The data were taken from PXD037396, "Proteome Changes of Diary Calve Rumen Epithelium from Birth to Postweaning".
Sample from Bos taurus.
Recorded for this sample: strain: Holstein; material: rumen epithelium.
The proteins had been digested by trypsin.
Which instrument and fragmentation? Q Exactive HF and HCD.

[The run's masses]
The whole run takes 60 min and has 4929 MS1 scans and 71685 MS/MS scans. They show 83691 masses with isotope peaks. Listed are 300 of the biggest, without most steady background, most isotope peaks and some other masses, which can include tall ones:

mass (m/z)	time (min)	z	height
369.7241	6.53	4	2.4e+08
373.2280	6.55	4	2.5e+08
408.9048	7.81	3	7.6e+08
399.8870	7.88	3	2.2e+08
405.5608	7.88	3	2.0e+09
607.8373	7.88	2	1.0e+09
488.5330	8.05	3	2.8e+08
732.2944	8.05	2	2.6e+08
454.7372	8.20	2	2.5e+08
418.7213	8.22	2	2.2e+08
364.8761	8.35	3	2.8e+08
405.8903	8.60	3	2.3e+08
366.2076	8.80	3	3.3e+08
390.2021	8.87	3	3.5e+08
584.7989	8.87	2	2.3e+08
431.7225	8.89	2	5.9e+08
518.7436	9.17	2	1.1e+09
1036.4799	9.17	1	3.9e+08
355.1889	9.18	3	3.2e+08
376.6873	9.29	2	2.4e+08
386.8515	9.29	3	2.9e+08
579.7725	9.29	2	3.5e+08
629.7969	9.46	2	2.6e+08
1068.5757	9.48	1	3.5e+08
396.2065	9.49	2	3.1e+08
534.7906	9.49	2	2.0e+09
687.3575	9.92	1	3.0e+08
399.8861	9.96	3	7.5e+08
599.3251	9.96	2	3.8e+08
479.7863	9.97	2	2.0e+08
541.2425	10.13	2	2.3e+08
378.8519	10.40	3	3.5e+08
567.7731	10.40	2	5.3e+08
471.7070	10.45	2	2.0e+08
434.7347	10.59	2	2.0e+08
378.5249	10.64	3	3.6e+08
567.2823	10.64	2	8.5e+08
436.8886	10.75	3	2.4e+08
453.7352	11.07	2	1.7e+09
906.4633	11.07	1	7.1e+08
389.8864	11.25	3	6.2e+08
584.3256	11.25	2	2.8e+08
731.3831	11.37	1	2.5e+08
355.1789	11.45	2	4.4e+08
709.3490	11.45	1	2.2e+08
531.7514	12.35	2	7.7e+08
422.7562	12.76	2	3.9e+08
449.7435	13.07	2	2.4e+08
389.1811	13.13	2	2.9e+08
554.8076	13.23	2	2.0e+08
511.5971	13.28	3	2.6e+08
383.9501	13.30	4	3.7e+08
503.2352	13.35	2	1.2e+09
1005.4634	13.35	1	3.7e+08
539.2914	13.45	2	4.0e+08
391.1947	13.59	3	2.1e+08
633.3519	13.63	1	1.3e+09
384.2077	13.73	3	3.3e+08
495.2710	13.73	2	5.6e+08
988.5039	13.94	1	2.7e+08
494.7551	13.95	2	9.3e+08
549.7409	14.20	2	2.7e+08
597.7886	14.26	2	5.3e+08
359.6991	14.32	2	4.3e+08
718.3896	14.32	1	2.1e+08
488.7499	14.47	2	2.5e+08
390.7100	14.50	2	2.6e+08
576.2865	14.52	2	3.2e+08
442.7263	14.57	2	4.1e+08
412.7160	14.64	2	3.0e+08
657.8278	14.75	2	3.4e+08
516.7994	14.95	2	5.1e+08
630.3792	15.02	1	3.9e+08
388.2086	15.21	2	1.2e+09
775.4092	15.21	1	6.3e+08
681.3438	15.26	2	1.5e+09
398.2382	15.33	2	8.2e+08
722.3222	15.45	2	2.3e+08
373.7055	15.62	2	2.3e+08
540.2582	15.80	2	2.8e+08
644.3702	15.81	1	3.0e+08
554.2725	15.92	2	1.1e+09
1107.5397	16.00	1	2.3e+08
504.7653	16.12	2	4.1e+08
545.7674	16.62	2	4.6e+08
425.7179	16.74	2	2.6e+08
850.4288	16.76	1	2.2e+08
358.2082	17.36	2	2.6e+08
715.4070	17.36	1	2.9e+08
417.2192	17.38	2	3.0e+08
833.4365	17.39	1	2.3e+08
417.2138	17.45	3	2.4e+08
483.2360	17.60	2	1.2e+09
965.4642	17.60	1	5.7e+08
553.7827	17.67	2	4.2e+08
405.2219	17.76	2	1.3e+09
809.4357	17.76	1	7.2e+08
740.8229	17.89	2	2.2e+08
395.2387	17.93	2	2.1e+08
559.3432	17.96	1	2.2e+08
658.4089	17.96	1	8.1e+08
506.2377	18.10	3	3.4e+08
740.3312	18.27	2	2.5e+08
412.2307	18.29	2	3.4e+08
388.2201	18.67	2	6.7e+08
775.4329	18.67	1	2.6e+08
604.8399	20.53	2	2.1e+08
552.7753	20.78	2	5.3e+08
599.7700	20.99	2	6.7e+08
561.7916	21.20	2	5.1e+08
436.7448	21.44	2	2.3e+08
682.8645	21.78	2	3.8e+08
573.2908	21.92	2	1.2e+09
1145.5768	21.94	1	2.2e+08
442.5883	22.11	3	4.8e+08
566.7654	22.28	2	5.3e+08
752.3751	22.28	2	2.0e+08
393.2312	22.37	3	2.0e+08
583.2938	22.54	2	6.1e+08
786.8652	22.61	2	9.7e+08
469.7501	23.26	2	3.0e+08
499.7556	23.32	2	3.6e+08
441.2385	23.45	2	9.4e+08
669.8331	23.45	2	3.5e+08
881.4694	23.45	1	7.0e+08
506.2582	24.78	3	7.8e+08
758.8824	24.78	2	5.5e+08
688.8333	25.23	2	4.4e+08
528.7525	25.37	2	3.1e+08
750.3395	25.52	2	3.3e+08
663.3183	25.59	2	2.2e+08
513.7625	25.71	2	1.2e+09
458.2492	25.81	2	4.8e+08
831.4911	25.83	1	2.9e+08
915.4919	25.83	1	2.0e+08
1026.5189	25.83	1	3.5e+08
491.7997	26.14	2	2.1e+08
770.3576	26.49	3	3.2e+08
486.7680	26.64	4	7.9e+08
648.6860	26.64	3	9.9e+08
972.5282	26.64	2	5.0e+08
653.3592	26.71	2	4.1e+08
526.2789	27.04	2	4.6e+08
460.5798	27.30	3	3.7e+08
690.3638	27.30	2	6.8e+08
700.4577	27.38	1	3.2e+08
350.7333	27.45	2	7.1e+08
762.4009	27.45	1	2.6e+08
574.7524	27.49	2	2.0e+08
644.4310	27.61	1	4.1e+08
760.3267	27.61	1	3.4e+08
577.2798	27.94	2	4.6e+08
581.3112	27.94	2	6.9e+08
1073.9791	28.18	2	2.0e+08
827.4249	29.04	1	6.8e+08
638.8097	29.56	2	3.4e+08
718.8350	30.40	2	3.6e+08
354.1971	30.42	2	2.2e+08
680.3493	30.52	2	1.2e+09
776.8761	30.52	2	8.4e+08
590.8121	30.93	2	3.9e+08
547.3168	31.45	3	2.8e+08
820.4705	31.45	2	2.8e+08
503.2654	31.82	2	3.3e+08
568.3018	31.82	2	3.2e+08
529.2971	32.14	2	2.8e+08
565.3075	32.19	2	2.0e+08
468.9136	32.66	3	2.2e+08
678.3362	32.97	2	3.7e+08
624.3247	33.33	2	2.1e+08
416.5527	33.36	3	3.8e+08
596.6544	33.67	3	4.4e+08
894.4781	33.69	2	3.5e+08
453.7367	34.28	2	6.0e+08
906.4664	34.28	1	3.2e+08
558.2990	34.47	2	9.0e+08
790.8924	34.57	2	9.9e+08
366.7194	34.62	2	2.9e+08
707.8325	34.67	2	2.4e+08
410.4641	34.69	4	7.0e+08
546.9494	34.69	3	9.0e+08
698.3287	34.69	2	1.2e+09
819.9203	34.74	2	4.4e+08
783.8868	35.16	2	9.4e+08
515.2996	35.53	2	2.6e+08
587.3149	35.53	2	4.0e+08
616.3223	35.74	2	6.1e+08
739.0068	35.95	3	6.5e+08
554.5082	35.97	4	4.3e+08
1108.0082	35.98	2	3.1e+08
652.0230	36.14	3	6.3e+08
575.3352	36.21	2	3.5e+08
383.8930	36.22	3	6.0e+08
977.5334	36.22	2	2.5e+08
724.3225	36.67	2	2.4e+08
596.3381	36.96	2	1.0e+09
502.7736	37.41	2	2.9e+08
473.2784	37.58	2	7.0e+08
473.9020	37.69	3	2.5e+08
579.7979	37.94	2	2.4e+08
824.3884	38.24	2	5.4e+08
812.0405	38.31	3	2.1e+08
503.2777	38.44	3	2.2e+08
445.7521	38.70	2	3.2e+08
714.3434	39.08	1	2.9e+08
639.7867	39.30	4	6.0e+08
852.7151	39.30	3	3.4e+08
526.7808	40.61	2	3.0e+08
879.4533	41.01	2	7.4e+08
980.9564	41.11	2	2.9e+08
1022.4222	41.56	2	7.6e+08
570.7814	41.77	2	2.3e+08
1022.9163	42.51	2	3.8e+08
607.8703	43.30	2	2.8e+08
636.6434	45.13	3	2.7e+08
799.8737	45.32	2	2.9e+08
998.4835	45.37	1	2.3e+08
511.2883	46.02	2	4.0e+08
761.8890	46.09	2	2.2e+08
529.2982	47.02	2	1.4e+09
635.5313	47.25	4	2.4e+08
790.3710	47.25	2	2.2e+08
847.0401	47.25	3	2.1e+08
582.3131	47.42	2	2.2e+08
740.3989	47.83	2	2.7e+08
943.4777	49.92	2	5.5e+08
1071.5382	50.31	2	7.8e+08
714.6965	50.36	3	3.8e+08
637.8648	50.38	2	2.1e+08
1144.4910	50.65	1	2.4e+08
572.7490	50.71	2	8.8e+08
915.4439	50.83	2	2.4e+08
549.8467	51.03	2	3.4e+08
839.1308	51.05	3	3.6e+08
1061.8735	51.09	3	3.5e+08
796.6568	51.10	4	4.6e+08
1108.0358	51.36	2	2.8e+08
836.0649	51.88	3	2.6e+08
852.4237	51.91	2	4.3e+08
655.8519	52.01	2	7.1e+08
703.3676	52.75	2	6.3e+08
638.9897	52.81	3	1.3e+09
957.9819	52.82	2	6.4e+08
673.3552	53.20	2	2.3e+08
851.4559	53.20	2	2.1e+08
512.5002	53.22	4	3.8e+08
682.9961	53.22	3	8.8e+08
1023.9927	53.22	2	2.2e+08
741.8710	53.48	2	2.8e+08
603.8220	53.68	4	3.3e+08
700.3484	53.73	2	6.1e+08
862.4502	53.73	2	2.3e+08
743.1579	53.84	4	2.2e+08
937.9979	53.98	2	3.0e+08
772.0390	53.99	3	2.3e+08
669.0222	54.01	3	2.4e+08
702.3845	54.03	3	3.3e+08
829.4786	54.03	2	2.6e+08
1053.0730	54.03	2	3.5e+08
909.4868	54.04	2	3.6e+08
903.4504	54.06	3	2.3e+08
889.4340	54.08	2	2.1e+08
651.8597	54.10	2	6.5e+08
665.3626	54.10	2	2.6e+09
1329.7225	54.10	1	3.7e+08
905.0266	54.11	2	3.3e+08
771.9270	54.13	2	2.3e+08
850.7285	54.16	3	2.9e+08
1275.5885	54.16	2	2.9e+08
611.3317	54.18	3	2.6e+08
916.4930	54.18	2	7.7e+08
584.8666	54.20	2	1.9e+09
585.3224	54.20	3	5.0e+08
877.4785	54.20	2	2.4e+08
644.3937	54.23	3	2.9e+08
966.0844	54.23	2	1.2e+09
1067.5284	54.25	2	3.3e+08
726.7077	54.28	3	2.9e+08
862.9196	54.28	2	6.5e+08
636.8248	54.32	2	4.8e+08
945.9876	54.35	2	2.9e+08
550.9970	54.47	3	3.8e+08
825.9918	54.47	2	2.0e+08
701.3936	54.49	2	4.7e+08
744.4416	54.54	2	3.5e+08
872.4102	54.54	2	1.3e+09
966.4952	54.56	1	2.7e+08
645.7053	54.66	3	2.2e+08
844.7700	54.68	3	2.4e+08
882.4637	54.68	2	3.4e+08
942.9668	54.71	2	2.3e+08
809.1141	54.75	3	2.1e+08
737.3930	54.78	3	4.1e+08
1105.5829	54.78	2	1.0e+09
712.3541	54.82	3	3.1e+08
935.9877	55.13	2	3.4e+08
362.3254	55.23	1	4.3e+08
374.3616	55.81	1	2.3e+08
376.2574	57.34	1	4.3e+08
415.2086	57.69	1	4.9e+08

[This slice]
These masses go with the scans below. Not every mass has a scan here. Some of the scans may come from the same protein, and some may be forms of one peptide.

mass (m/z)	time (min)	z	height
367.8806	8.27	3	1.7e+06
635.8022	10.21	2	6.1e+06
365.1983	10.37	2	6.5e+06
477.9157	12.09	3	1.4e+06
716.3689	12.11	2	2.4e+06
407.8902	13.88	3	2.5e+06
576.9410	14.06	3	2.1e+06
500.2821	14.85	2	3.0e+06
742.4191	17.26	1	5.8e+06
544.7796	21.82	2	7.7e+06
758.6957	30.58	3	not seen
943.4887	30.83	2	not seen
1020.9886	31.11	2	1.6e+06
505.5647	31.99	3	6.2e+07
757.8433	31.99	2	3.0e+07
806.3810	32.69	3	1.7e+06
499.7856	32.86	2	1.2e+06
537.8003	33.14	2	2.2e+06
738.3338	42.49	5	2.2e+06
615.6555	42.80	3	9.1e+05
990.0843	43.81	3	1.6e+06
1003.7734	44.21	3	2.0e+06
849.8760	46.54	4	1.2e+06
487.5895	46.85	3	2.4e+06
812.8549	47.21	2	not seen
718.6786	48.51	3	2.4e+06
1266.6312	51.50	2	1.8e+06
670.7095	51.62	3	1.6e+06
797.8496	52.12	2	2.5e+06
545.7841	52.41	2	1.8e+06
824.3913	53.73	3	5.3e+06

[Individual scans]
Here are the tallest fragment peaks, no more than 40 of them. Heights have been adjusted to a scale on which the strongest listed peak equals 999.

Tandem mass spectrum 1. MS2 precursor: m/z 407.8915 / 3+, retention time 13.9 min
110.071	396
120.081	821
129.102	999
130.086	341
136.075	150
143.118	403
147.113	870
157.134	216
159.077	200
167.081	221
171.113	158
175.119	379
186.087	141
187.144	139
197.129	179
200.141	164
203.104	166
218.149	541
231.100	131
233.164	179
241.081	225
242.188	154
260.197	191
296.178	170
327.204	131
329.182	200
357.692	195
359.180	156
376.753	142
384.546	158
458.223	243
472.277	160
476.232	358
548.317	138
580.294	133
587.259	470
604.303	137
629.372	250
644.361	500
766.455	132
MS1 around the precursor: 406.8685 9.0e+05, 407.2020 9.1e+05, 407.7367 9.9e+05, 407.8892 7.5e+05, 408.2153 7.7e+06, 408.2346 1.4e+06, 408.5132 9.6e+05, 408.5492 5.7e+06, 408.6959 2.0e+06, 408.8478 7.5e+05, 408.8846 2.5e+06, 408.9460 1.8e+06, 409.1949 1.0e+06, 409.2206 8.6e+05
Interpretation: APGTEAAHVQLK
Confidence: fairly confident, 90%
From: Zona occludens protein 1 (TJP1, A0AAA9S4Y0)
Ions assigned:
* 147.113 = y(1)+
* 260.197 = y(2)+
* 766.455 = y(7)+
* 129.102 = y(1)-H2O+
* 130.086 = y(1)-NH3+
* 242.188 = y(2)-H2O+
* 110.071 = immonium H

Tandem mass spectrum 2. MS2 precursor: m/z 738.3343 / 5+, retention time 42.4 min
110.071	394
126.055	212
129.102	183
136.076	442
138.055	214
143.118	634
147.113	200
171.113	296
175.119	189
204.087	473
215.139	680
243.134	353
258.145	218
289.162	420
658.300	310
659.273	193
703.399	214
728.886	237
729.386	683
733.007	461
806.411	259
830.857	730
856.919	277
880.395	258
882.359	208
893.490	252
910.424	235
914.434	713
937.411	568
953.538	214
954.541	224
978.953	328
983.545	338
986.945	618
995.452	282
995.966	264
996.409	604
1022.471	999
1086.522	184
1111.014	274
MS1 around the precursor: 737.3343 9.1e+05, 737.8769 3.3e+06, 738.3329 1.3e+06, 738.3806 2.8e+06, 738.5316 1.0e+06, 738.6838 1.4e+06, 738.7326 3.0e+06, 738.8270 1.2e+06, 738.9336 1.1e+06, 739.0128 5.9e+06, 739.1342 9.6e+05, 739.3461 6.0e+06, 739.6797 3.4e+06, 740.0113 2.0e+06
Interpretation: YKDHSPC(+57.02)YGYQWLSEEHQDAYHSANLVFSR
Confidence: tentative, 60%
From: Alpha-2-macroglobulin (A2M, Q7SIH1), if the peptide is right
Ions assigned:
* 175.119 = y(1)+
* 893.490 = y(8)+
* 995.452 = y(17)++
* 986.945 = y(17)-NH3++
* 110.071 = immonium H
* 136.076 = immonium Y

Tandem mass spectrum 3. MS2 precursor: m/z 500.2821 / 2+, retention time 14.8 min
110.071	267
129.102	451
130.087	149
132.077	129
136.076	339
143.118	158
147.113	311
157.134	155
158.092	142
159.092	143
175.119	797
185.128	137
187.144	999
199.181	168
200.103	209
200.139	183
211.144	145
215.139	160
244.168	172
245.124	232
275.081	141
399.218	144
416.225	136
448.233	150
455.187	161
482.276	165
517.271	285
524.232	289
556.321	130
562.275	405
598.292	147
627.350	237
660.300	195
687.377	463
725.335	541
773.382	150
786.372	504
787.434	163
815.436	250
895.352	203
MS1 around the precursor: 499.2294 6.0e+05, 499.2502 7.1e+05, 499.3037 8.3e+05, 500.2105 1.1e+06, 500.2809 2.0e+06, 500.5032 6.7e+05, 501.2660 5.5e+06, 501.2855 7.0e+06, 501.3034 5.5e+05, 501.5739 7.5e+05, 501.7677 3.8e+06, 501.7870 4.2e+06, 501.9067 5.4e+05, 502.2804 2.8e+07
Interpretation: LAQGLTGPSR
Confidence: confident, 99%
From: EPS8 like 1 (EPS8L1, A0ABI0P7P4)
Ions assigned:
* 175.119 = y(1)+
* 416.225 = y(4)+
* 517.271 = y(5)+
* 687.377 = y(7)+
* 815.436 = y(8)+
* 185.128 = b(2)+
* 158.092 = y(1)-NH3+
* 245.124 = y(2)-NH3+
* 399.218 = y(8)-H2O++
* 157.134 = a(2)+

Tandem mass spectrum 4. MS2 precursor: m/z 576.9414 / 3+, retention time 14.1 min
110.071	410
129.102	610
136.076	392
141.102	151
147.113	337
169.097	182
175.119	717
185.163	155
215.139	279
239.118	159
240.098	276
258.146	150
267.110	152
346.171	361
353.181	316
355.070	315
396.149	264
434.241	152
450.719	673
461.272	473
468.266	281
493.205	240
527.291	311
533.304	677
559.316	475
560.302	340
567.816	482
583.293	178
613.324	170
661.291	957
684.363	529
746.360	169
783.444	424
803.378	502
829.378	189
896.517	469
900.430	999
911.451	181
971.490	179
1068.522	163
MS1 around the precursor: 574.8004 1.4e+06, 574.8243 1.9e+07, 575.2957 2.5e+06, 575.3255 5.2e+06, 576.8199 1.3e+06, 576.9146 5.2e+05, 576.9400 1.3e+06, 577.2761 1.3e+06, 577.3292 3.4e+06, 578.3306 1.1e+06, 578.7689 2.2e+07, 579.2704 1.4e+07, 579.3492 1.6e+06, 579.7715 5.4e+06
Interpretation: HEEPPAPAPGYDVHGR
Confidence: confident, 99%
From: Zona occludens protein 1 (TJP1, A0AAA9S4Y0)
Ions assigned:
* 175.119 = y(1)+
* 468.266 = y(4)+
* 583.293 = y(5)+
* 746.360 = y(6)+
* 803.378 = y(7)+
* 900.430 = y(8)+
* 450.719 = y(8)++
* 1068.522 = y(10)+
* 267.110 = b(2)+
* 396.149 = b(3)+
* 493.205 = b(4)+
* 661.291 = b(6)+
* 829.378 = b(8)+
* 239.118 = a(2)+
* 141.102 = int PA-CO
* 169.097 = int PA
* 434.241 = int PPAPA
* 110.071 = immonium H
* 136.076 = immonium Y

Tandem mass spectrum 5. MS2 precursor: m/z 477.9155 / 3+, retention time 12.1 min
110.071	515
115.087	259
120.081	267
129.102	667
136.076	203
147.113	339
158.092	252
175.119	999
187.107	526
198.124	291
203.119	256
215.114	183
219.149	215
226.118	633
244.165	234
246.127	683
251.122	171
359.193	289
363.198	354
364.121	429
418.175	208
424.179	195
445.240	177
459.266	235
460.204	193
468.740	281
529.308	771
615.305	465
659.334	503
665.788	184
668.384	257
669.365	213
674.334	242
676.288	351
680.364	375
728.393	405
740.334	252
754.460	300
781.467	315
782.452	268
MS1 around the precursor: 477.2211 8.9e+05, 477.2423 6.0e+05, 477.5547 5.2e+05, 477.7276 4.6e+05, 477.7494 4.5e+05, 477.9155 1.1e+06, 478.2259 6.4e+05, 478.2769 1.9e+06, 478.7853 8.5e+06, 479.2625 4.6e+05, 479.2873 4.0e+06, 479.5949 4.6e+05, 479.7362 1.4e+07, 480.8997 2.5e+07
Interpretation: KVETSEVDVNSPK
Confidence: fairly confident, 90%
From: Nucleolar RNA helicase 2 (DDX21, A4FV23)
Ions assigned:
* 147.113 = y(1)+
* 244.165 = y(2)+
* 445.240 = y(4)+
* 659.334 = y(6)+
* 674.334 = b(6)+
* 129.102 = y(1)-H2O+

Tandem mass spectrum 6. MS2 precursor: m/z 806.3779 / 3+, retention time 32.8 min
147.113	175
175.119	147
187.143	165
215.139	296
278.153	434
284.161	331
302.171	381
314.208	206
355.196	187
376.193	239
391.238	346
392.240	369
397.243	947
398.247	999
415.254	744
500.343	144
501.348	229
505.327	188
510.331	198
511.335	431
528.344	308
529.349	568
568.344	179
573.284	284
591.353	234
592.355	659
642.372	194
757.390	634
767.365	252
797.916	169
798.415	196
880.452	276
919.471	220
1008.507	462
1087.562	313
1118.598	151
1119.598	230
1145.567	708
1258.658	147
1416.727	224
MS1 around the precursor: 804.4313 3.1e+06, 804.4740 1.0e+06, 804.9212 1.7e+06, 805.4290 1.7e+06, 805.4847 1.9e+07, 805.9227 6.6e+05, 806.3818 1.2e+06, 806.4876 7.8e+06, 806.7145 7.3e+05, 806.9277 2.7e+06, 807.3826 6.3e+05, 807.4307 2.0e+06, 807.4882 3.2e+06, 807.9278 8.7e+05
Interpretation: EQGYTPSGPGNQNPAGMYPVAGPK
Confidence: tentative, 60%
From: LIM domain containing preferred translocation partner in lipoma (LPP, E1BMD6), if the peptide is right
Ions assigned:
* 147.113 = y(1)+
* 568.344 = y(6)+
* 919.471 = y(9)+
* 1087.562 = y(11)+
* 284.161 = y(3)-NH3+
* 355.196 = y(4)-NH3+
Further peaks fit a co-eluting peptide: VPSAIHQLYLDSNR/2 at m/z 806.93, with y(1)+ 175.119, y(3)+ 376.193, y(6)+ 767.365, y(7)+ 880.452, y(8)+ 1008.507, y(9)+ 1145.567, y(10)+ 1258.658, y(12)+ 1416.727

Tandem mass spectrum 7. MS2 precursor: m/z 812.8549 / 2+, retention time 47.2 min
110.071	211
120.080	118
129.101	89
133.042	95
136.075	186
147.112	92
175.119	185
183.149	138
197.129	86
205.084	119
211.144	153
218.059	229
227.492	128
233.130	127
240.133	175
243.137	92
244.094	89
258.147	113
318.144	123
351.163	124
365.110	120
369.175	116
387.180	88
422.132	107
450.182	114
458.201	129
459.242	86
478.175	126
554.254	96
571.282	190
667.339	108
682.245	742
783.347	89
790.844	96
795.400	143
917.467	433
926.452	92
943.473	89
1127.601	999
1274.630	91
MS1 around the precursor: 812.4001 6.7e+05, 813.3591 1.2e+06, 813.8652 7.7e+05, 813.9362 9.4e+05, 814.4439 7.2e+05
Interpretation: NTQNLLQMPYGC(+57.02)GE
Confidence: fairly confident, 90%
From: Alpha-2-macroglobulin (A2M, Q7SIH1)
Ions assigned:
* 205.084 = y(2)+
* 365.110 = y(3)+
* 422.132 = y(4)+
* 682.245 = y(6)+
* 458.201 = b(4)+
* 571.282 = b(5)+
* 943.473 = b(8)+
* 554.254 = b(5)-NH3+
* 667.339 = b(6)-NH3+
* 795.400 = b(7)-NH3+
* 926.452 = b(8)-NH3+
* 318.144 = int PYG
* 478.175 = int PYGC(+57.02)
* 133.042 = immonium C(cam)
* 136.075 = immonium Y

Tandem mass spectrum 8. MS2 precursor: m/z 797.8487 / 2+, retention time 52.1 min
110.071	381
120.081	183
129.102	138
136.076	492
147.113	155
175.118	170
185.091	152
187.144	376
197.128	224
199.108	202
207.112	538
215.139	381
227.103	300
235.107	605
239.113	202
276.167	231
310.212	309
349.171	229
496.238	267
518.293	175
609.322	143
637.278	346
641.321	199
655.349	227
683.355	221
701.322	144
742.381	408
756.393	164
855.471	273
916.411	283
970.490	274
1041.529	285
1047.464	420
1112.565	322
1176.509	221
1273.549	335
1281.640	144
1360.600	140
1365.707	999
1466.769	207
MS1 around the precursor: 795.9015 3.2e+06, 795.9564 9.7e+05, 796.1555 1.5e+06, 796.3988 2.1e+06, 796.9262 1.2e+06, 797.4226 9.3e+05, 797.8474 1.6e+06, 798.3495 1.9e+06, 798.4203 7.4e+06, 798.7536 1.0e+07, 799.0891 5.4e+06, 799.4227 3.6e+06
Interpretation: YASPEMC(+57.02)FLFSDK
Confidence: confident, 99%
From: Adenylosuccinate lyase (ADSL, A3KN12)
Ions assigned:
* 147.113 = y(1)+
* 349.171 = y(3)+
* 496.238 = y(4)+
* 609.322 = y(5)+
* 756.393 = y(6)+
* 916.411 = y(7)+
* 1047.464 = y(8)+
* 1176.509 = y(9)+
* 1273.549 = y(10)+
* 637.278 = y(10)++
* 1360.600 = y(11)+
* 235.107 = b(2)+
* 129.102 = y(1)-H2O+
* 207.112 = a(2)+
* 120.081 = immonium F
* 136.076 = immonium Y

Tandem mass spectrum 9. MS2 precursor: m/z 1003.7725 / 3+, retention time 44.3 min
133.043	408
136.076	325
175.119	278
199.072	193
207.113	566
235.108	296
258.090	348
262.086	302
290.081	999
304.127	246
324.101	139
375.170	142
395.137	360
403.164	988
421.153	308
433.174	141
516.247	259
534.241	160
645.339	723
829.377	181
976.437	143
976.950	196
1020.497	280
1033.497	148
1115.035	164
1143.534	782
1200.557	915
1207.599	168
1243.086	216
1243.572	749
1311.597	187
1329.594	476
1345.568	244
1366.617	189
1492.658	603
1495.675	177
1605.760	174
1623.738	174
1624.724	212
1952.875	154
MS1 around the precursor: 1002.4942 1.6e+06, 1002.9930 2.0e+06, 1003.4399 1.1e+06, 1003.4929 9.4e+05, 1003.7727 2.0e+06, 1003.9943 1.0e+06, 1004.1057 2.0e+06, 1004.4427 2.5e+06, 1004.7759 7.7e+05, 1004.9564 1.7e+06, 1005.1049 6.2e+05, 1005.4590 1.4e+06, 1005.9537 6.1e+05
Interpretation: AYC(+57.02)EPC(+57.02)YINTLEQ(+0.98)C(+57.02)SVC(+57.02)SKPIMER
Confidence: leaning, 80%
Other contenders: AYC(+57.02)EPC(+57.02)YIN(+0.98)TLEQC(+57.02)SVC(+57.02)SKPIMER (doubtful, 15%)
From: LIM domain containing preferred translocation partner in lipoma (LPP, E1BMD6)
Ions assigned (first sequence):
* 175.119 = y(1)+
* 645.339 = y(5)+
* 1020.497 = y(8)+
* 1366.617 = y(11)+
* 1495.675 = y(12)+
* 1624.724 = y(13)+
* 1952.875 = y(16)+
* 976.950 = y(16)++
* 1033.497 = y(17)++
* 1115.035 = y(18)++
* 1243.572 = y(20)++
* 235.108 = b(2)+
* 395.137 = b(3)+
* 207.113 = a(2)+
* 421.153 = int PC(+57.02)Y
* 534.241 = int PC(+57.02)YI
* 133.043 = immonium C(cam)
* 136.076 = immonium Y

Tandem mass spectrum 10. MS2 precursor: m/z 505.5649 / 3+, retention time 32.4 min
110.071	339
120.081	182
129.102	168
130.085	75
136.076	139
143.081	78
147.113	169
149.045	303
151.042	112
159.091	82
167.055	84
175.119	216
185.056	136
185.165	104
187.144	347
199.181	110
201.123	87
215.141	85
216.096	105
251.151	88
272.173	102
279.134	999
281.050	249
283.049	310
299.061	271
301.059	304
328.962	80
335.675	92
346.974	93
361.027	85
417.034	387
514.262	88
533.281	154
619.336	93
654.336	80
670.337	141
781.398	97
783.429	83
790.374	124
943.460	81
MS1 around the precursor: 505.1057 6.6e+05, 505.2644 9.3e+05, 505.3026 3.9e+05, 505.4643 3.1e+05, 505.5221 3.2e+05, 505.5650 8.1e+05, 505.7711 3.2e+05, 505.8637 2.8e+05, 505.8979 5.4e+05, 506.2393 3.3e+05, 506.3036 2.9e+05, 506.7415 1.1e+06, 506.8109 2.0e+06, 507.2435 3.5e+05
Interpretation: DDNNLC(+57.02)LHFNPR
Confidence: confident, 99%
From: Galectin-1 (LGALS1, P11116)
Ions assigned:
* 175.119 = y(1)+
* 272.173 = y(2)+
* 533.281 = y(4)+
* 670.337 = y(5)+
* 335.675 = y(5)++
* 783.429 = y(6)+
* 943.460 = y(7)+
* 110.071 = immonium H
* 120.081 = immonium F

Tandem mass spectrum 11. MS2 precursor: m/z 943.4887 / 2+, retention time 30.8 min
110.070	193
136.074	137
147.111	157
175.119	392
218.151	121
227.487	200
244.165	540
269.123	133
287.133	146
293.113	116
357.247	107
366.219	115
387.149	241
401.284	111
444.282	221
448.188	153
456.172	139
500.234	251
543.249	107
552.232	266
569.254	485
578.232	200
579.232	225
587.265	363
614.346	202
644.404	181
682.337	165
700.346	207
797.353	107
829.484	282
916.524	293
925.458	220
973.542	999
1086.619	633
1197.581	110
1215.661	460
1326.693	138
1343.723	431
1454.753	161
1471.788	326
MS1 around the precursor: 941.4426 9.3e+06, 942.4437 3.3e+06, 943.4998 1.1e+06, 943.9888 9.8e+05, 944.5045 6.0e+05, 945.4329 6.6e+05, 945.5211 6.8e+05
Interpretation: GGATQQQELGSGQGSVLLR
Confidence: confident, 99%
From: Collagen alpha-1(VII) chain (COL7A1, A0AAA9TK71)
Ions assigned:
* 175.119 = y(1)+
* 401.284 = y(3)+
* 644.404 = y(6)+
* 829.484 = y(8)+
* 916.524 = y(9)+
* 973.542 = y(10)+
* 1086.619 = y(11)+
* 1215.661 = y(12)+
* 1343.723 = y(13)+
* 1471.788 = y(14)+
* 287.133 = b(4)+
* 543.249 = b(6)+
* 1326.693 = y(13)-NH3+
* 1454.753 = y(14)-NH3+
* 269.123 = b(4)-H2O+

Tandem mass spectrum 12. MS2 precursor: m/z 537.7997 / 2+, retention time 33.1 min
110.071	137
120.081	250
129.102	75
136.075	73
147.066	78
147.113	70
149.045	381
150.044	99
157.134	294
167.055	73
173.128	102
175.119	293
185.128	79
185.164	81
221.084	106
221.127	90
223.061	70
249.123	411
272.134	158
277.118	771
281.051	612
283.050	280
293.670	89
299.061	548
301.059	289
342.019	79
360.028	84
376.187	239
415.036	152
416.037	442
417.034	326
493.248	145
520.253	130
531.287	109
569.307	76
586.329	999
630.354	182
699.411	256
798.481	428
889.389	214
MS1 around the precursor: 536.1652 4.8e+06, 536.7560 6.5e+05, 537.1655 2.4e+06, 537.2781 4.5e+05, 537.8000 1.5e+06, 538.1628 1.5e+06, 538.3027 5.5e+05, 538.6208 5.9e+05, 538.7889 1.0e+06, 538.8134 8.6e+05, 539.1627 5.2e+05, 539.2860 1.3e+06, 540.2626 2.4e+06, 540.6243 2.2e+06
Interpretation: FEVIPQSVR
Confidence: confident, 99%
From: Transmembrane 9 superfamily member 4 (TM9SF4, A5D7E2)
Ions assigned:
* 175.119 = y(1)+
* 293.670 = y(5)++
* 699.411 = y(6)+
* 798.481 = y(7)+
* 277.118 = b(2)+
* 376.187 = b(3)+
* 586.329 = b(5)+
* 569.307 = y(5)-NH3+
* 249.123 = a(2)+
* 120.081 = immonium F

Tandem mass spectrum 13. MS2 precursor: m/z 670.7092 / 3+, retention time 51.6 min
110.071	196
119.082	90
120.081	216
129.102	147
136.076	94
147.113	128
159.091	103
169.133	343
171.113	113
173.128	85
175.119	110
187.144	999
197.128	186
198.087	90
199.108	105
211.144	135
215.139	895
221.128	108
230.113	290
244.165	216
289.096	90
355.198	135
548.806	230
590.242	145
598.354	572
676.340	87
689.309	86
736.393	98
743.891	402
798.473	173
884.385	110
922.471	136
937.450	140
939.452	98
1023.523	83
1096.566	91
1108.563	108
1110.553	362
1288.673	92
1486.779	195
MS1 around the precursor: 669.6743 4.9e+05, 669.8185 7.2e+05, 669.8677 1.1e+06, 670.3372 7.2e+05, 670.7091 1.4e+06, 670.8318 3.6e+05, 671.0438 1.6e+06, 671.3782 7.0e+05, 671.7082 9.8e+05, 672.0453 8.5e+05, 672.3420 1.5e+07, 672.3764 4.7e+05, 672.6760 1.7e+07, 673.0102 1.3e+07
Interpretation: TLLPVPTFEDVSIPEKPK
Confidence: fairly confident, 90%
From: Large ribosomal subunit protein uL16m (MRPL16, Q3T0J3)
Ions assigned:
* 147.113 = y(1)+
* 244.165 = y(2)+
* 598.354 = y(5)+
* 798.473 = y(7)+
* 1288.673 = y(11)+
* 1486.779 = y(13)+
* 743.891 = y(13)++
* 215.139 = b(2)+
* 129.102 = y(1)-H2O+
* 197.128 = b(2)-H2O+
* 187.144 = a(2)+
* 171.113 = int PT-CO
* 199.108 = int PT
* 211.144 = int LP
* 355.198 = int PEK
* 590.242 = int PTFED
* 689.309 = int PTFEDV
* 120.081 = immonium F

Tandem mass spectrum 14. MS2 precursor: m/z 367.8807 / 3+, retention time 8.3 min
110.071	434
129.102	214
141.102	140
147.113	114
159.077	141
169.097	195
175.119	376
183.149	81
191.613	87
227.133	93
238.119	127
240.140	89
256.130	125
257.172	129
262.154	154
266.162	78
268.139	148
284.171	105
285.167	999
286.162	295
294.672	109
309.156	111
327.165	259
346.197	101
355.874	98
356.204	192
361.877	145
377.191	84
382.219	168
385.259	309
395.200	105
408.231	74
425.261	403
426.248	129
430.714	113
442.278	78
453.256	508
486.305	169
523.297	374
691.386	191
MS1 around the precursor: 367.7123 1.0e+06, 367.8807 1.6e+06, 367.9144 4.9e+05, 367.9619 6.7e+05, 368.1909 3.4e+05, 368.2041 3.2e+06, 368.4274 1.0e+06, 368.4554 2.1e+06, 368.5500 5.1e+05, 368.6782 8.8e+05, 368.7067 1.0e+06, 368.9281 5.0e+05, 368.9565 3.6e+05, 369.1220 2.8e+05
Interpretation: QRPPHTPLR
Confidence: confident, 99%
From: Constitutive coactivator of PPAR-gamma-like protein 1 (FAM120A, A6H7H1)
Ions assigned:
* 175.119 = y(1)+
* 385.259 = y(3)+
* 486.305 = y(4)+
* 285.167 = b(2)+
* 382.219 = b(3)+
* 191.613 = b(3)++
* 240.140 = b(4)++
* 268.139 = b(2)-NH3+
* 257.172 = a(2)+
* 361.877 = parent-H2O+++
* 110.071 = immonium H

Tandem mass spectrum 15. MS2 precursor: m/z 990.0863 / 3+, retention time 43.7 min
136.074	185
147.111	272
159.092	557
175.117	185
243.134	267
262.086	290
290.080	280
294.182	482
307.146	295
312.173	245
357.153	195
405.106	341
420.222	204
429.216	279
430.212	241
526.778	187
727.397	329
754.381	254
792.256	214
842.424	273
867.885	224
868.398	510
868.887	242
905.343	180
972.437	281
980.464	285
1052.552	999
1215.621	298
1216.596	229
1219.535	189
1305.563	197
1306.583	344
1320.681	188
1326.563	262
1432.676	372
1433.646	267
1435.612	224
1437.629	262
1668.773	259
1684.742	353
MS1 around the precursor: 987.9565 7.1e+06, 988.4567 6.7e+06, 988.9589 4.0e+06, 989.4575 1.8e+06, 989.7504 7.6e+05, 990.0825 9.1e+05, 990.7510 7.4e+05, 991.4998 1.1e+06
Interpretation: C(+57.02)EDC(+57.02)GGLLSEGDNQGC(+57.02)YPLDGHILC(+57.02)K selected as M+1
Confidence: fairly confident, 85%
From: LIM domain containing preferred translocation partner in lipoma (LPP, E1BMD6)
Ions assigned:
* 147.111 = y(1)+
* 307.146 = y(2)+
* 420.222 = y(3)+
* 727.397 = y(6)+
* 842.424 = y(7)+
* 1052.552 = y(9)+
* 526.778 = y(9)++
* 1215.621 = y(10)+
* 1432.676 = y(12)+
* 290.080 = b(2)+
* 405.106 = b(3)+
* 792.256 = b(7)+
* 905.343 = b(8)+
* 262.086 = a(2)+
* 136.074 = immonium Y

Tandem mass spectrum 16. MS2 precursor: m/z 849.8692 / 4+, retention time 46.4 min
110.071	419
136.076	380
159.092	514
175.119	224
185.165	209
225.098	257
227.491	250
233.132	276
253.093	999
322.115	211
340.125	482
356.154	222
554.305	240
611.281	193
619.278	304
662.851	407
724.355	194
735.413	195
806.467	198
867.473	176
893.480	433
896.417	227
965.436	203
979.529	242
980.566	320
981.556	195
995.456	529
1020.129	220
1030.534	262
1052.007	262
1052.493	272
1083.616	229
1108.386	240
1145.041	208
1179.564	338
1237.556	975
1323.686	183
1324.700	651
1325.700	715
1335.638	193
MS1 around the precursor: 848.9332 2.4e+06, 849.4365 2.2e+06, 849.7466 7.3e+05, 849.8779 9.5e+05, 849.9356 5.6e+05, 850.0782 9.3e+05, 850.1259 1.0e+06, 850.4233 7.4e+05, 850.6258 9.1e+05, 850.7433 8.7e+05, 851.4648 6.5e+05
Interpretation: DHSPC(+57.02)YGYQWLSEEHQDAYHSANLVFSR
Confidence: fairly confident, 90%
From: Alpha-2-macroglobulin (A2M, Q7SIH1)
Ions assigned:
* 175.119 = y(1)+
* 735.413 = y(6)+
* 806.467 = y(7)+
* 893.480 = y(8)+
* 1030.534 = y(9)+
* 995.456 = y(17)++
* 1052.007 = y(18)++
* 1145.041 = y(19)++
* 253.093 = b(2)+
* 340.125 = b(3)+
* 322.115 = b(3)-H2O+
* 225.098 = a(2)+
* 110.071 = immonium H
* 136.076 = immonium Y
* 159.092 = immonium W

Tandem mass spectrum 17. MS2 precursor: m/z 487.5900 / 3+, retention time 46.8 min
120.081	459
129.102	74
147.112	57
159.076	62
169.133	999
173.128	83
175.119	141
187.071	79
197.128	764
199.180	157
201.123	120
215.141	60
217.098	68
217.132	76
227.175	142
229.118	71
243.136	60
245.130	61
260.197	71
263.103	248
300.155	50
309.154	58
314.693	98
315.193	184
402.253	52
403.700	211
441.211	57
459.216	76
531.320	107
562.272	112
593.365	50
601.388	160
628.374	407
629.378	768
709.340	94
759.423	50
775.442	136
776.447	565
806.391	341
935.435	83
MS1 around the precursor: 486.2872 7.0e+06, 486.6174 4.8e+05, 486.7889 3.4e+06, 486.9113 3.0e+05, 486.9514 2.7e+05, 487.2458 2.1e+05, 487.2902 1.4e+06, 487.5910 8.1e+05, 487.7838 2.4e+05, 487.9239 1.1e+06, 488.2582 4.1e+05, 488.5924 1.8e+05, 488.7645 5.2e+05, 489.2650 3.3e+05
Interpretation: ADLLLEPFSHYR
Confidence: confident, 99%
From: Myosin heavy chain 14 (MYH14, A0AAA9S4Q7)
Ions assigned:
* 175.119 = y(1)+
* 562.272 = y(4)+
* 709.340 = y(5)+
* 806.391 = y(6)+
* 403.700 = y(6)++
* 935.435 = y(7)+
* 187.071 = b(2)+
* 300.155 = b(3)+
* 459.216 = y(7)-H2O++
* 159.076 = a(2)+
* 120.081 = immonium F

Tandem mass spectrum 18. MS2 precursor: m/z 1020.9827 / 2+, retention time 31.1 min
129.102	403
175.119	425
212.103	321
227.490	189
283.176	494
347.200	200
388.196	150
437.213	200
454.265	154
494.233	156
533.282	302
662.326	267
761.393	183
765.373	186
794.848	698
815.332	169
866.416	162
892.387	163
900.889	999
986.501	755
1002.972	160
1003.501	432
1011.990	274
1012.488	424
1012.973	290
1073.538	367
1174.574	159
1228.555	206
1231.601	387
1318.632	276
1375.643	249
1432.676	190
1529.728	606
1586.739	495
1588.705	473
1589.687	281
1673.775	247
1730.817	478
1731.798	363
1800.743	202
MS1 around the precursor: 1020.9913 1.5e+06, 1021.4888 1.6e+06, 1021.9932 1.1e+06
Interpretation: GPGVGSGPGGSGTSPQVEWTAR
Confidence: confident, 99%
From: Myosin heavy chain 14 (MYH14, A0AAA9S4Q7)
Ions assigned:
* 175.119 = y(1)+
* 347.200 = y(3)+
* 533.282 = y(4)+
* 662.326 = y(5)+
* 761.393 = y(6)+
* 986.501 = y(8)+
* 1073.538 = y(9)+
* 1174.574 = y(10)+
* 1231.601 = y(11)+
* 1318.632 = y(12)+
* 1375.643 = y(13)+
* 1432.676 = y(14)+
* 1529.728 = y(15)+
* 765.373 = y(15)++
* 1586.739 = y(16)+
* 1673.775 = y(17)+
* 1730.817 = y(18)+
* 212.103 = b(3)+
* 437.213 = b(6)-H2O+
* 494.233 = b(7)-H2O+
* 1011.990 = parent-H2O++
* 1012.488 = parent-NH3++

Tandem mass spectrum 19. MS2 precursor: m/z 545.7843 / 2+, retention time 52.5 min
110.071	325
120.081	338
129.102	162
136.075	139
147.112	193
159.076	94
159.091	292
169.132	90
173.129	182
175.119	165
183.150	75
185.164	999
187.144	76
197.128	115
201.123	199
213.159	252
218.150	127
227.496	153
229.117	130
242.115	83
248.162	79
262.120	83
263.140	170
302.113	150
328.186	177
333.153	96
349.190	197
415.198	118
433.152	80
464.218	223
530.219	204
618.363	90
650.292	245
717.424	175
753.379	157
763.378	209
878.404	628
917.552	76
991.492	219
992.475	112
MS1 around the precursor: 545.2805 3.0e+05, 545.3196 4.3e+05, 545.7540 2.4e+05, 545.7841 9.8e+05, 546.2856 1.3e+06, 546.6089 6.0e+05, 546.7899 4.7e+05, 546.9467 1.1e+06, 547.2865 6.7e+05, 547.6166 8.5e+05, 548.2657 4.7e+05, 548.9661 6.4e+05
Interpretation: VLDLWDMAK
Confidence: confident, 99%
From: LDL receptor related protein associated protein 1 (LRPAP1, A0A3Q1MD85)
Ions assigned:
* 147.112 = y(1)+
* 218.150 = y(2)+
* 349.190 = y(3)+
* 464.218 = y(4)+
* 650.292 = y(5)+
* 763.378 = y(6)+
* 878.404 = y(7)+
* 991.492 = y(8)+
* 213.159 = b(2)+
* 328.186 = b(3)+
* 129.102 = y(1)-H2O+
* 201.123 = y(2)-NH3+
* 185.164 = a(2)+
* 229.117 = int LD
* 302.113 = int WD
* 415.198 = int DLW
* 433.152 = int WDM
* 530.219 = int DLWD
* 159.091 = immonium W

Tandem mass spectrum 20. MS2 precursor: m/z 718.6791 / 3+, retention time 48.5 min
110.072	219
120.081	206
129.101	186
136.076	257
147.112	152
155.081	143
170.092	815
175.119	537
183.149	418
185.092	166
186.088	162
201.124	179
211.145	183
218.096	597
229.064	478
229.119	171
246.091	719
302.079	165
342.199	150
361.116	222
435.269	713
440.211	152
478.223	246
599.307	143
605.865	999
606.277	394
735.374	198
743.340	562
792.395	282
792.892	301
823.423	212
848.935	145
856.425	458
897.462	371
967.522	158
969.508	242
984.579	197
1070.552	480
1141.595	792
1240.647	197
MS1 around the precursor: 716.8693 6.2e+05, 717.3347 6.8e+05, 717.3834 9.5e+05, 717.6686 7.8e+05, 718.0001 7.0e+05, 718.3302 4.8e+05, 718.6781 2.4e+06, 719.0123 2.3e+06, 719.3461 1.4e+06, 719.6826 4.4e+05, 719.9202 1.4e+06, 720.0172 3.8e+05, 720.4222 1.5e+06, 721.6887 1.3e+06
Interpretation: NMDPLNDNVATLLHQSTDR
Confidence: confident, 99%
From: Myosin heavy chain 14 (MYH14, A0AAA9S4Q7)
Ions assigned:
* 175.119 = y(1)+
* 478.223 = y(4)+
* 606.277 = y(5)+
* 743.340 = y(6)+
* 856.425 = y(7)+
* 969.508 = y(8)+
* 1070.552 = y(9)+
* 1141.595 = y(10)+
* 1240.647 = y(11)+
* 735.374 = y(13)++
* 792.395 = y(14)++
* 848.935 = y(15)++
* 897.462 = y(16)++
* 246.091 = b(2)+
* 361.116 = b(3)+
* 229.064 = b(2)-NH3+
* 218.096 = a(2)+
* 183.149 = int PL-CO
* 211.145 = int PL
* 440.211 = int DPLN
* 110.072 = immonium H
* 792.892 = y(14)++ iso1

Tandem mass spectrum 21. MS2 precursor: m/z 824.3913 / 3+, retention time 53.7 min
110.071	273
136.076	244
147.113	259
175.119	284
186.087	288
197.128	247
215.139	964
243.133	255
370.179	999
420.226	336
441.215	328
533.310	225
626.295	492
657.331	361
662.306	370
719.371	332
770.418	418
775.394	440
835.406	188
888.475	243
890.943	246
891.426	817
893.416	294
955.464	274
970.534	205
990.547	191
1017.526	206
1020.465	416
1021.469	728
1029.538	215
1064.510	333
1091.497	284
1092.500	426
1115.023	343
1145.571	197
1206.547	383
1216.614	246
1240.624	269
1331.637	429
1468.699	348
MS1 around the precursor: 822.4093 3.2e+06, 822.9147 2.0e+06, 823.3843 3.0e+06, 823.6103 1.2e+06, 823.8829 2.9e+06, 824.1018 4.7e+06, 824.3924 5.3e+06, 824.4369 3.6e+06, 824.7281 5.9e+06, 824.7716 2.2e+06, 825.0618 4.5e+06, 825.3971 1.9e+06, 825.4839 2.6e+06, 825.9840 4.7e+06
Interpretation: ELTSMEAQLHDAQELLQEETR
Confidence: confident, 99%
From: Myosin heavy chain 14 (MYH14, A0AAA9S4Q7)
Ions assigned:
* 175.119 = y(1)+
* 662.306 = y(5)+
* 775.394 = y(6)+
* 888.475 = y(7)+
* 1017.526 = y(8)+
* 1145.571 = y(9)+
* 1216.614 = y(10)+
* 1331.637 = y(11)+
* 1468.699 = y(12)+
* 890.943 = y(15)++
* 955.464 = y(16)++
* 1064.510 = y(18)++
* 1115.023 = y(19)++
* 243.133 = b(2)+
* 215.139 = a(2)+
* 110.071 = immonium H

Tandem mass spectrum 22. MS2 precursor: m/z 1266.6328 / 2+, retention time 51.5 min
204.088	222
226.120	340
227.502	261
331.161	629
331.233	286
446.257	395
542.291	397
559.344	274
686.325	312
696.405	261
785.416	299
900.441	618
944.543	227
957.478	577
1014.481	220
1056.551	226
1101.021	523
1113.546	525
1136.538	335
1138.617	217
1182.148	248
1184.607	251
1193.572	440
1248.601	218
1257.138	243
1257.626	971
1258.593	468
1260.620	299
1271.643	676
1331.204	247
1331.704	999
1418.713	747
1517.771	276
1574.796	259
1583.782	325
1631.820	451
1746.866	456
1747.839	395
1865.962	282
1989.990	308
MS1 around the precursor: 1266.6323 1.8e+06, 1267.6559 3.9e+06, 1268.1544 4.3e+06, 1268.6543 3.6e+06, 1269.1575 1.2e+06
Interpretation: KVNAEGSVDNVFSQVC(+57.02)THLDALK selected as M+1
Confidence: confident, 99%
From: Adenylate kinase isoenzyme 1 (AK1, P00570)
Ions assigned:
* 331.233 = y(3)+
* 446.257 = y(4)+
* 559.344 = y(5)+
* 696.405 = y(6)+
* 957.478 = y(8)+
* 1056.551 = y(9)+
* 1184.607 = y(10)+
* 1271.643 = y(11)+
* 1418.713 = y(12)+
* 1517.771 = y(13)+
* 1631.820 = y(14)+
* 1746.866 = y(15)+
* 1989.990 = y(18)+
* 542.291 = b(5)+
* 785.416 = b(8)+
* 900.441 = b(9)+
* 1014.481 = b(10)+
* 1113.546 = b(11)+
* 1260.620 = b(12)+
* 1574.796 = b(15)+
* 1101.021 = b(20)++
* 1136.538 = b(21)++
* 1193.572 = y(22)-NH3++
* 1257.138 = parent-H2O++
* 1257.626 = parent-NH3++

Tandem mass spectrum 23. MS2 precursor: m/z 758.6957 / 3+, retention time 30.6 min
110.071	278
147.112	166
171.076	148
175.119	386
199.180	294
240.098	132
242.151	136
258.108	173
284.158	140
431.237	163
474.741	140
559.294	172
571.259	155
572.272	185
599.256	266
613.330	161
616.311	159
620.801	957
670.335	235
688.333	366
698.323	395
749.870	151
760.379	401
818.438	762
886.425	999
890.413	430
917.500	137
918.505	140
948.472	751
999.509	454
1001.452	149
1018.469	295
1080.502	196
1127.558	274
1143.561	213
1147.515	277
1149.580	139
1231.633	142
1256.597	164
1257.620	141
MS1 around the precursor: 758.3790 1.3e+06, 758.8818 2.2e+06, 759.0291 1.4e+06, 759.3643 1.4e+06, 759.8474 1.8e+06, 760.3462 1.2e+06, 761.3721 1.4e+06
Interpretation: RLDVEGSELQEQMAEQQQR
Confidence: confident, 99%
From: Myosin heavy chain 14 (MYH14, A0AAA9S4Q7)
Ions assigned:
* 175.119 = y(1)+
* 431.237 = y(3)+
* 559.294 = y(4)+
* 688.333 = y(5)+
* 890.413 = y(7)+
* 1018.469 = y(8)+
* 1147.515 = y(9)+
* 613.330 = b(5)+
* 886.425 = b(8)+
* 999.509 = b(9)+
* 1127.558 = b(10)+
* 1001.452 = y(8)-NH3+

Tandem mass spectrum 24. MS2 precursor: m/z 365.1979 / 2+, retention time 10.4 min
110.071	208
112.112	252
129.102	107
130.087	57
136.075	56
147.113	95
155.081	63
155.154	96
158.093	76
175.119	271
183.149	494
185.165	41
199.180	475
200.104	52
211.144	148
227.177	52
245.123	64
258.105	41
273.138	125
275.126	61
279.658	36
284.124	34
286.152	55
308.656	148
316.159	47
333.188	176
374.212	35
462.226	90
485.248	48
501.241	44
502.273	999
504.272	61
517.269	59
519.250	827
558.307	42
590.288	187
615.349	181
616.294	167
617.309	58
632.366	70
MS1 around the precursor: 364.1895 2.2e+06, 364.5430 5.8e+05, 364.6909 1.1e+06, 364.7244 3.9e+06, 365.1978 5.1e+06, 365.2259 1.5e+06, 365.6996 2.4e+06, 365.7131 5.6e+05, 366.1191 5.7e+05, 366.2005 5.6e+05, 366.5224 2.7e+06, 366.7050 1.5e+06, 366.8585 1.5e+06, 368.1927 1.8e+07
Interpretation: (+26.02)-IAGEASR
Confidence: leaning, 80%
From: Histone H2B type 1-K (H2BC12, Q2M2T1) (or a close relative), if the peptide is right
Ions assigned:
* 175.119 = y(1)+
* 333.188 = y(3)+
* 462.226 = y(4)+
* 519.250 = y(5)+
* 590.288 = y(6)+
* 211.144 = b(2)+
* 158.093 = y(1)-NH3+
* 245.123 = y(2)-NH3+
* 316.159 = y(3)-NH3+
* 501.241 = y(5)-H2O+
* 112.112 = a(1)+
* 183.149 = a(2)+

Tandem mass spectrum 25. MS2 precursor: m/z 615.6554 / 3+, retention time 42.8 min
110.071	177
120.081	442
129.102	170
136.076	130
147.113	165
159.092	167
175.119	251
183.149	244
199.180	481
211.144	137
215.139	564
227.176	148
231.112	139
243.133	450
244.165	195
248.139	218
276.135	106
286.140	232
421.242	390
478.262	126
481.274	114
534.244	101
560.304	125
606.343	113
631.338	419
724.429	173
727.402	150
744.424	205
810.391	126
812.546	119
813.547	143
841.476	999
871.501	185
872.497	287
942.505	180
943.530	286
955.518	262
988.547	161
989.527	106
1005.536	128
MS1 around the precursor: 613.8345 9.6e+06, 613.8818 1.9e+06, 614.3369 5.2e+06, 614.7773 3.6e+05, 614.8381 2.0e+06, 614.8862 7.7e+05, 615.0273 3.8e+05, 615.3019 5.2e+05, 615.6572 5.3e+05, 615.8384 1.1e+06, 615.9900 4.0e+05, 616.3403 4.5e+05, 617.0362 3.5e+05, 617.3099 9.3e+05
Interpretation: LIILDHYSQASEWAAK
Confidence: tentative, 60%
From: Glucosamine-6-phosphate deaminase 1 (GNPDA1, A4FV08), if the peptide is right
Ions assigned:
* 147.113 = y(1)+
* 227.176 = b(2)+
* 955.518 = b(8)+
* 478.262 = b(8)++
* 129.102 = y(1)-H2O+
* 199.180 = a(2)+
* 110.071 = immonium H
* 136.076 = immonium Y
* 159.092 = immonium W
Further peaks fit a co-eluting peptide: ELFPIAAQVDK/2 at m/z 615.84, with b(2)+ 243.133, y(5)+ 560.304, y(6)+ 631.338, y(7)+ 744.424, y(8)+ 841.476, y(9)+ 988.547

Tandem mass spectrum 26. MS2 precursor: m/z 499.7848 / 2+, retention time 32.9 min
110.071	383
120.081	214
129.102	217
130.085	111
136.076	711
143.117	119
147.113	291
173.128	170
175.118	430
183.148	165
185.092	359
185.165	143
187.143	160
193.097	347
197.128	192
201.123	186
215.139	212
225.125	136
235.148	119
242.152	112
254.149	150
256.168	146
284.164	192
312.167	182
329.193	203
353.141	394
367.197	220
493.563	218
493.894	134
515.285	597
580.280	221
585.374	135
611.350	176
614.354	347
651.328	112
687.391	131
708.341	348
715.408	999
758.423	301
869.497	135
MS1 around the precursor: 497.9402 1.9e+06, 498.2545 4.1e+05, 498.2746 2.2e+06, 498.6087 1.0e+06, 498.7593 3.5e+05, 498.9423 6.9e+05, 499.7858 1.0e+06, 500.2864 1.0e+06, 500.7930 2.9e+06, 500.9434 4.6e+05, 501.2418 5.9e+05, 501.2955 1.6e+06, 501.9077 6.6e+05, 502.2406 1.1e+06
Interpretation: (+42.01)-AAVTVSVPGR
Confidence: confident, 99%
From: Myosin heavy chain 14 (MYH14, A0AAA9S4Q7)
Ions assigned:
* 175.118 = y(1)+
* 329.193 = y(3)+
* 515.285 = y(5)+
* 614.354 = y(6)+
* 715.408 = y(7)+
* 185.092 = b(2)+
* 284.164 = b(3)+
* 312.167 = y(3)-NH3+
* 367.197 = b(4)-H2O+
* 256.168 = a(3)+
* 254.149 = int VPG

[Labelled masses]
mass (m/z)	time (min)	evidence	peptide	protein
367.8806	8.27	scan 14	QRPPHTPLR	FAM120A
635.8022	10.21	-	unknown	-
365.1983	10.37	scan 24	(+26.02)-IAGEASR (uncertain)	H2BC12 (or a close relative), if the peptide is right
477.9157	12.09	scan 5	KVETSEVDVNSPK	DDX21
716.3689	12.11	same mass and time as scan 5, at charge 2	KVETSEVDVNSPK	DDX21
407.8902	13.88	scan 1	APGTEAAHVQLK	TJP1
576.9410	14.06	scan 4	HEEPPAPAPGYDVHGR	TJP1
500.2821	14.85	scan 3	LAQGLTGPSR	EPS8L1
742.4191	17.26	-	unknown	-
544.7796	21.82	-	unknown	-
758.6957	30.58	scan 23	RLDVEGSELQEQMAEQQQR	MYH14
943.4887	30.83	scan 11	GGATQQQELGSGQGSVLLR	COL7A1
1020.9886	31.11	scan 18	GPGVGSGPGGSGTSPQVEWTAR	MYH14
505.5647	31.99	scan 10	DDNNLC(+57.02)LHFNPR	LGALS1
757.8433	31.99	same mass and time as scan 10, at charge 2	DDNNLC(+57.02)LHFNPR	LGALS1
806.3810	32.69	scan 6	EQGYTPSGPGNQNPAGMYPVAGPK (uncertain)	LPP, if the peptide is right
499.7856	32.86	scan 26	(+42.01)-AAVTVSVPGR	MYH14
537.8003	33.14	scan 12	FEVIPQSVR	TM9SF4
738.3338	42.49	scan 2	YKDHSPC(+57.02)YGYQWLSEEHQDAYHSANLVFSR (uncertain)	A2M, if the peptide is right
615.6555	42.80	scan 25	LIILDHYSQASEWAAK (uncertain)	GNPDA1, if the peptide is right
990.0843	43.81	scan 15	C(+57.02)EDC(+57.02)GGLLSEGDNQGC(+57.02)YPLDGHILC(+57.02)K selected as M+1	LPP
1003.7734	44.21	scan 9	AYC(+57.02)EPC(+57.02)YINTLEQ(+0.98)C(+57.02)SVC(+57.02)SKPIMER (site uncertain)	LPP
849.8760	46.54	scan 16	DHSPC(+57.02)YGYQWLSEEHQDAYHSANLVFSR	A2M
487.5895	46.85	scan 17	ADLLLEPFSHYR	MYH14
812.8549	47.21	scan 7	NTQNLLQMPYGC(+57.02)GE	A2M
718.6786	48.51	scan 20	NMDPLNDNVATLLHQSTDR	MYH14
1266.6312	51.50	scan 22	KVNAEGSVDNVFSQVC(+57.02)THLDALK selected as M+1	AK1
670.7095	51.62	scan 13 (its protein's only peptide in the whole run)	TLLPVPTFEDVSIPEKPK	MRPL16 (rests on one peptide)
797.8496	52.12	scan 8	YASPEMC(+57.02)FLFSDK	ADSL
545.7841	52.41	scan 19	VLDLWDMAK	LRPAP1
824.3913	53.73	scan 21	ELTSMEAQLHDAQELLQEETR	MYH14

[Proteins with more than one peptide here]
- Scans 1 and 4: 2 peptides of Zona occludens protein 1 (TJP1, A0AAA9S4Y0). These scans cover residues 1068-1079 and 1239-1254 of its 1855 residues.
- Scans 7 and 16: 2 peptides of Alpha-2-macroglobulin (A2M, Q7SIH1). These scans cover residues 427-454 and 998-1011 of its 1510 residues. Scan 2 may belong here too.
- Scans 9 and 15: 2 peptides of LIM domain containing preferred translocation partner in lipoma (LPP, E1BMD6). These scans cover residues 465-488 and 571-596 of its 614 residues. Scan 6 may belong here too.
- Scans 17, 18, 20, 21, 23 and 26: 6 peptides of Myosin heavy chain 14 (MYH14, A0AAA9S4Q7). These scans cover residues 88-97, 119-140, 412-423, 709-727, 1171-1189 and 1421-1441 of its 2093 residues.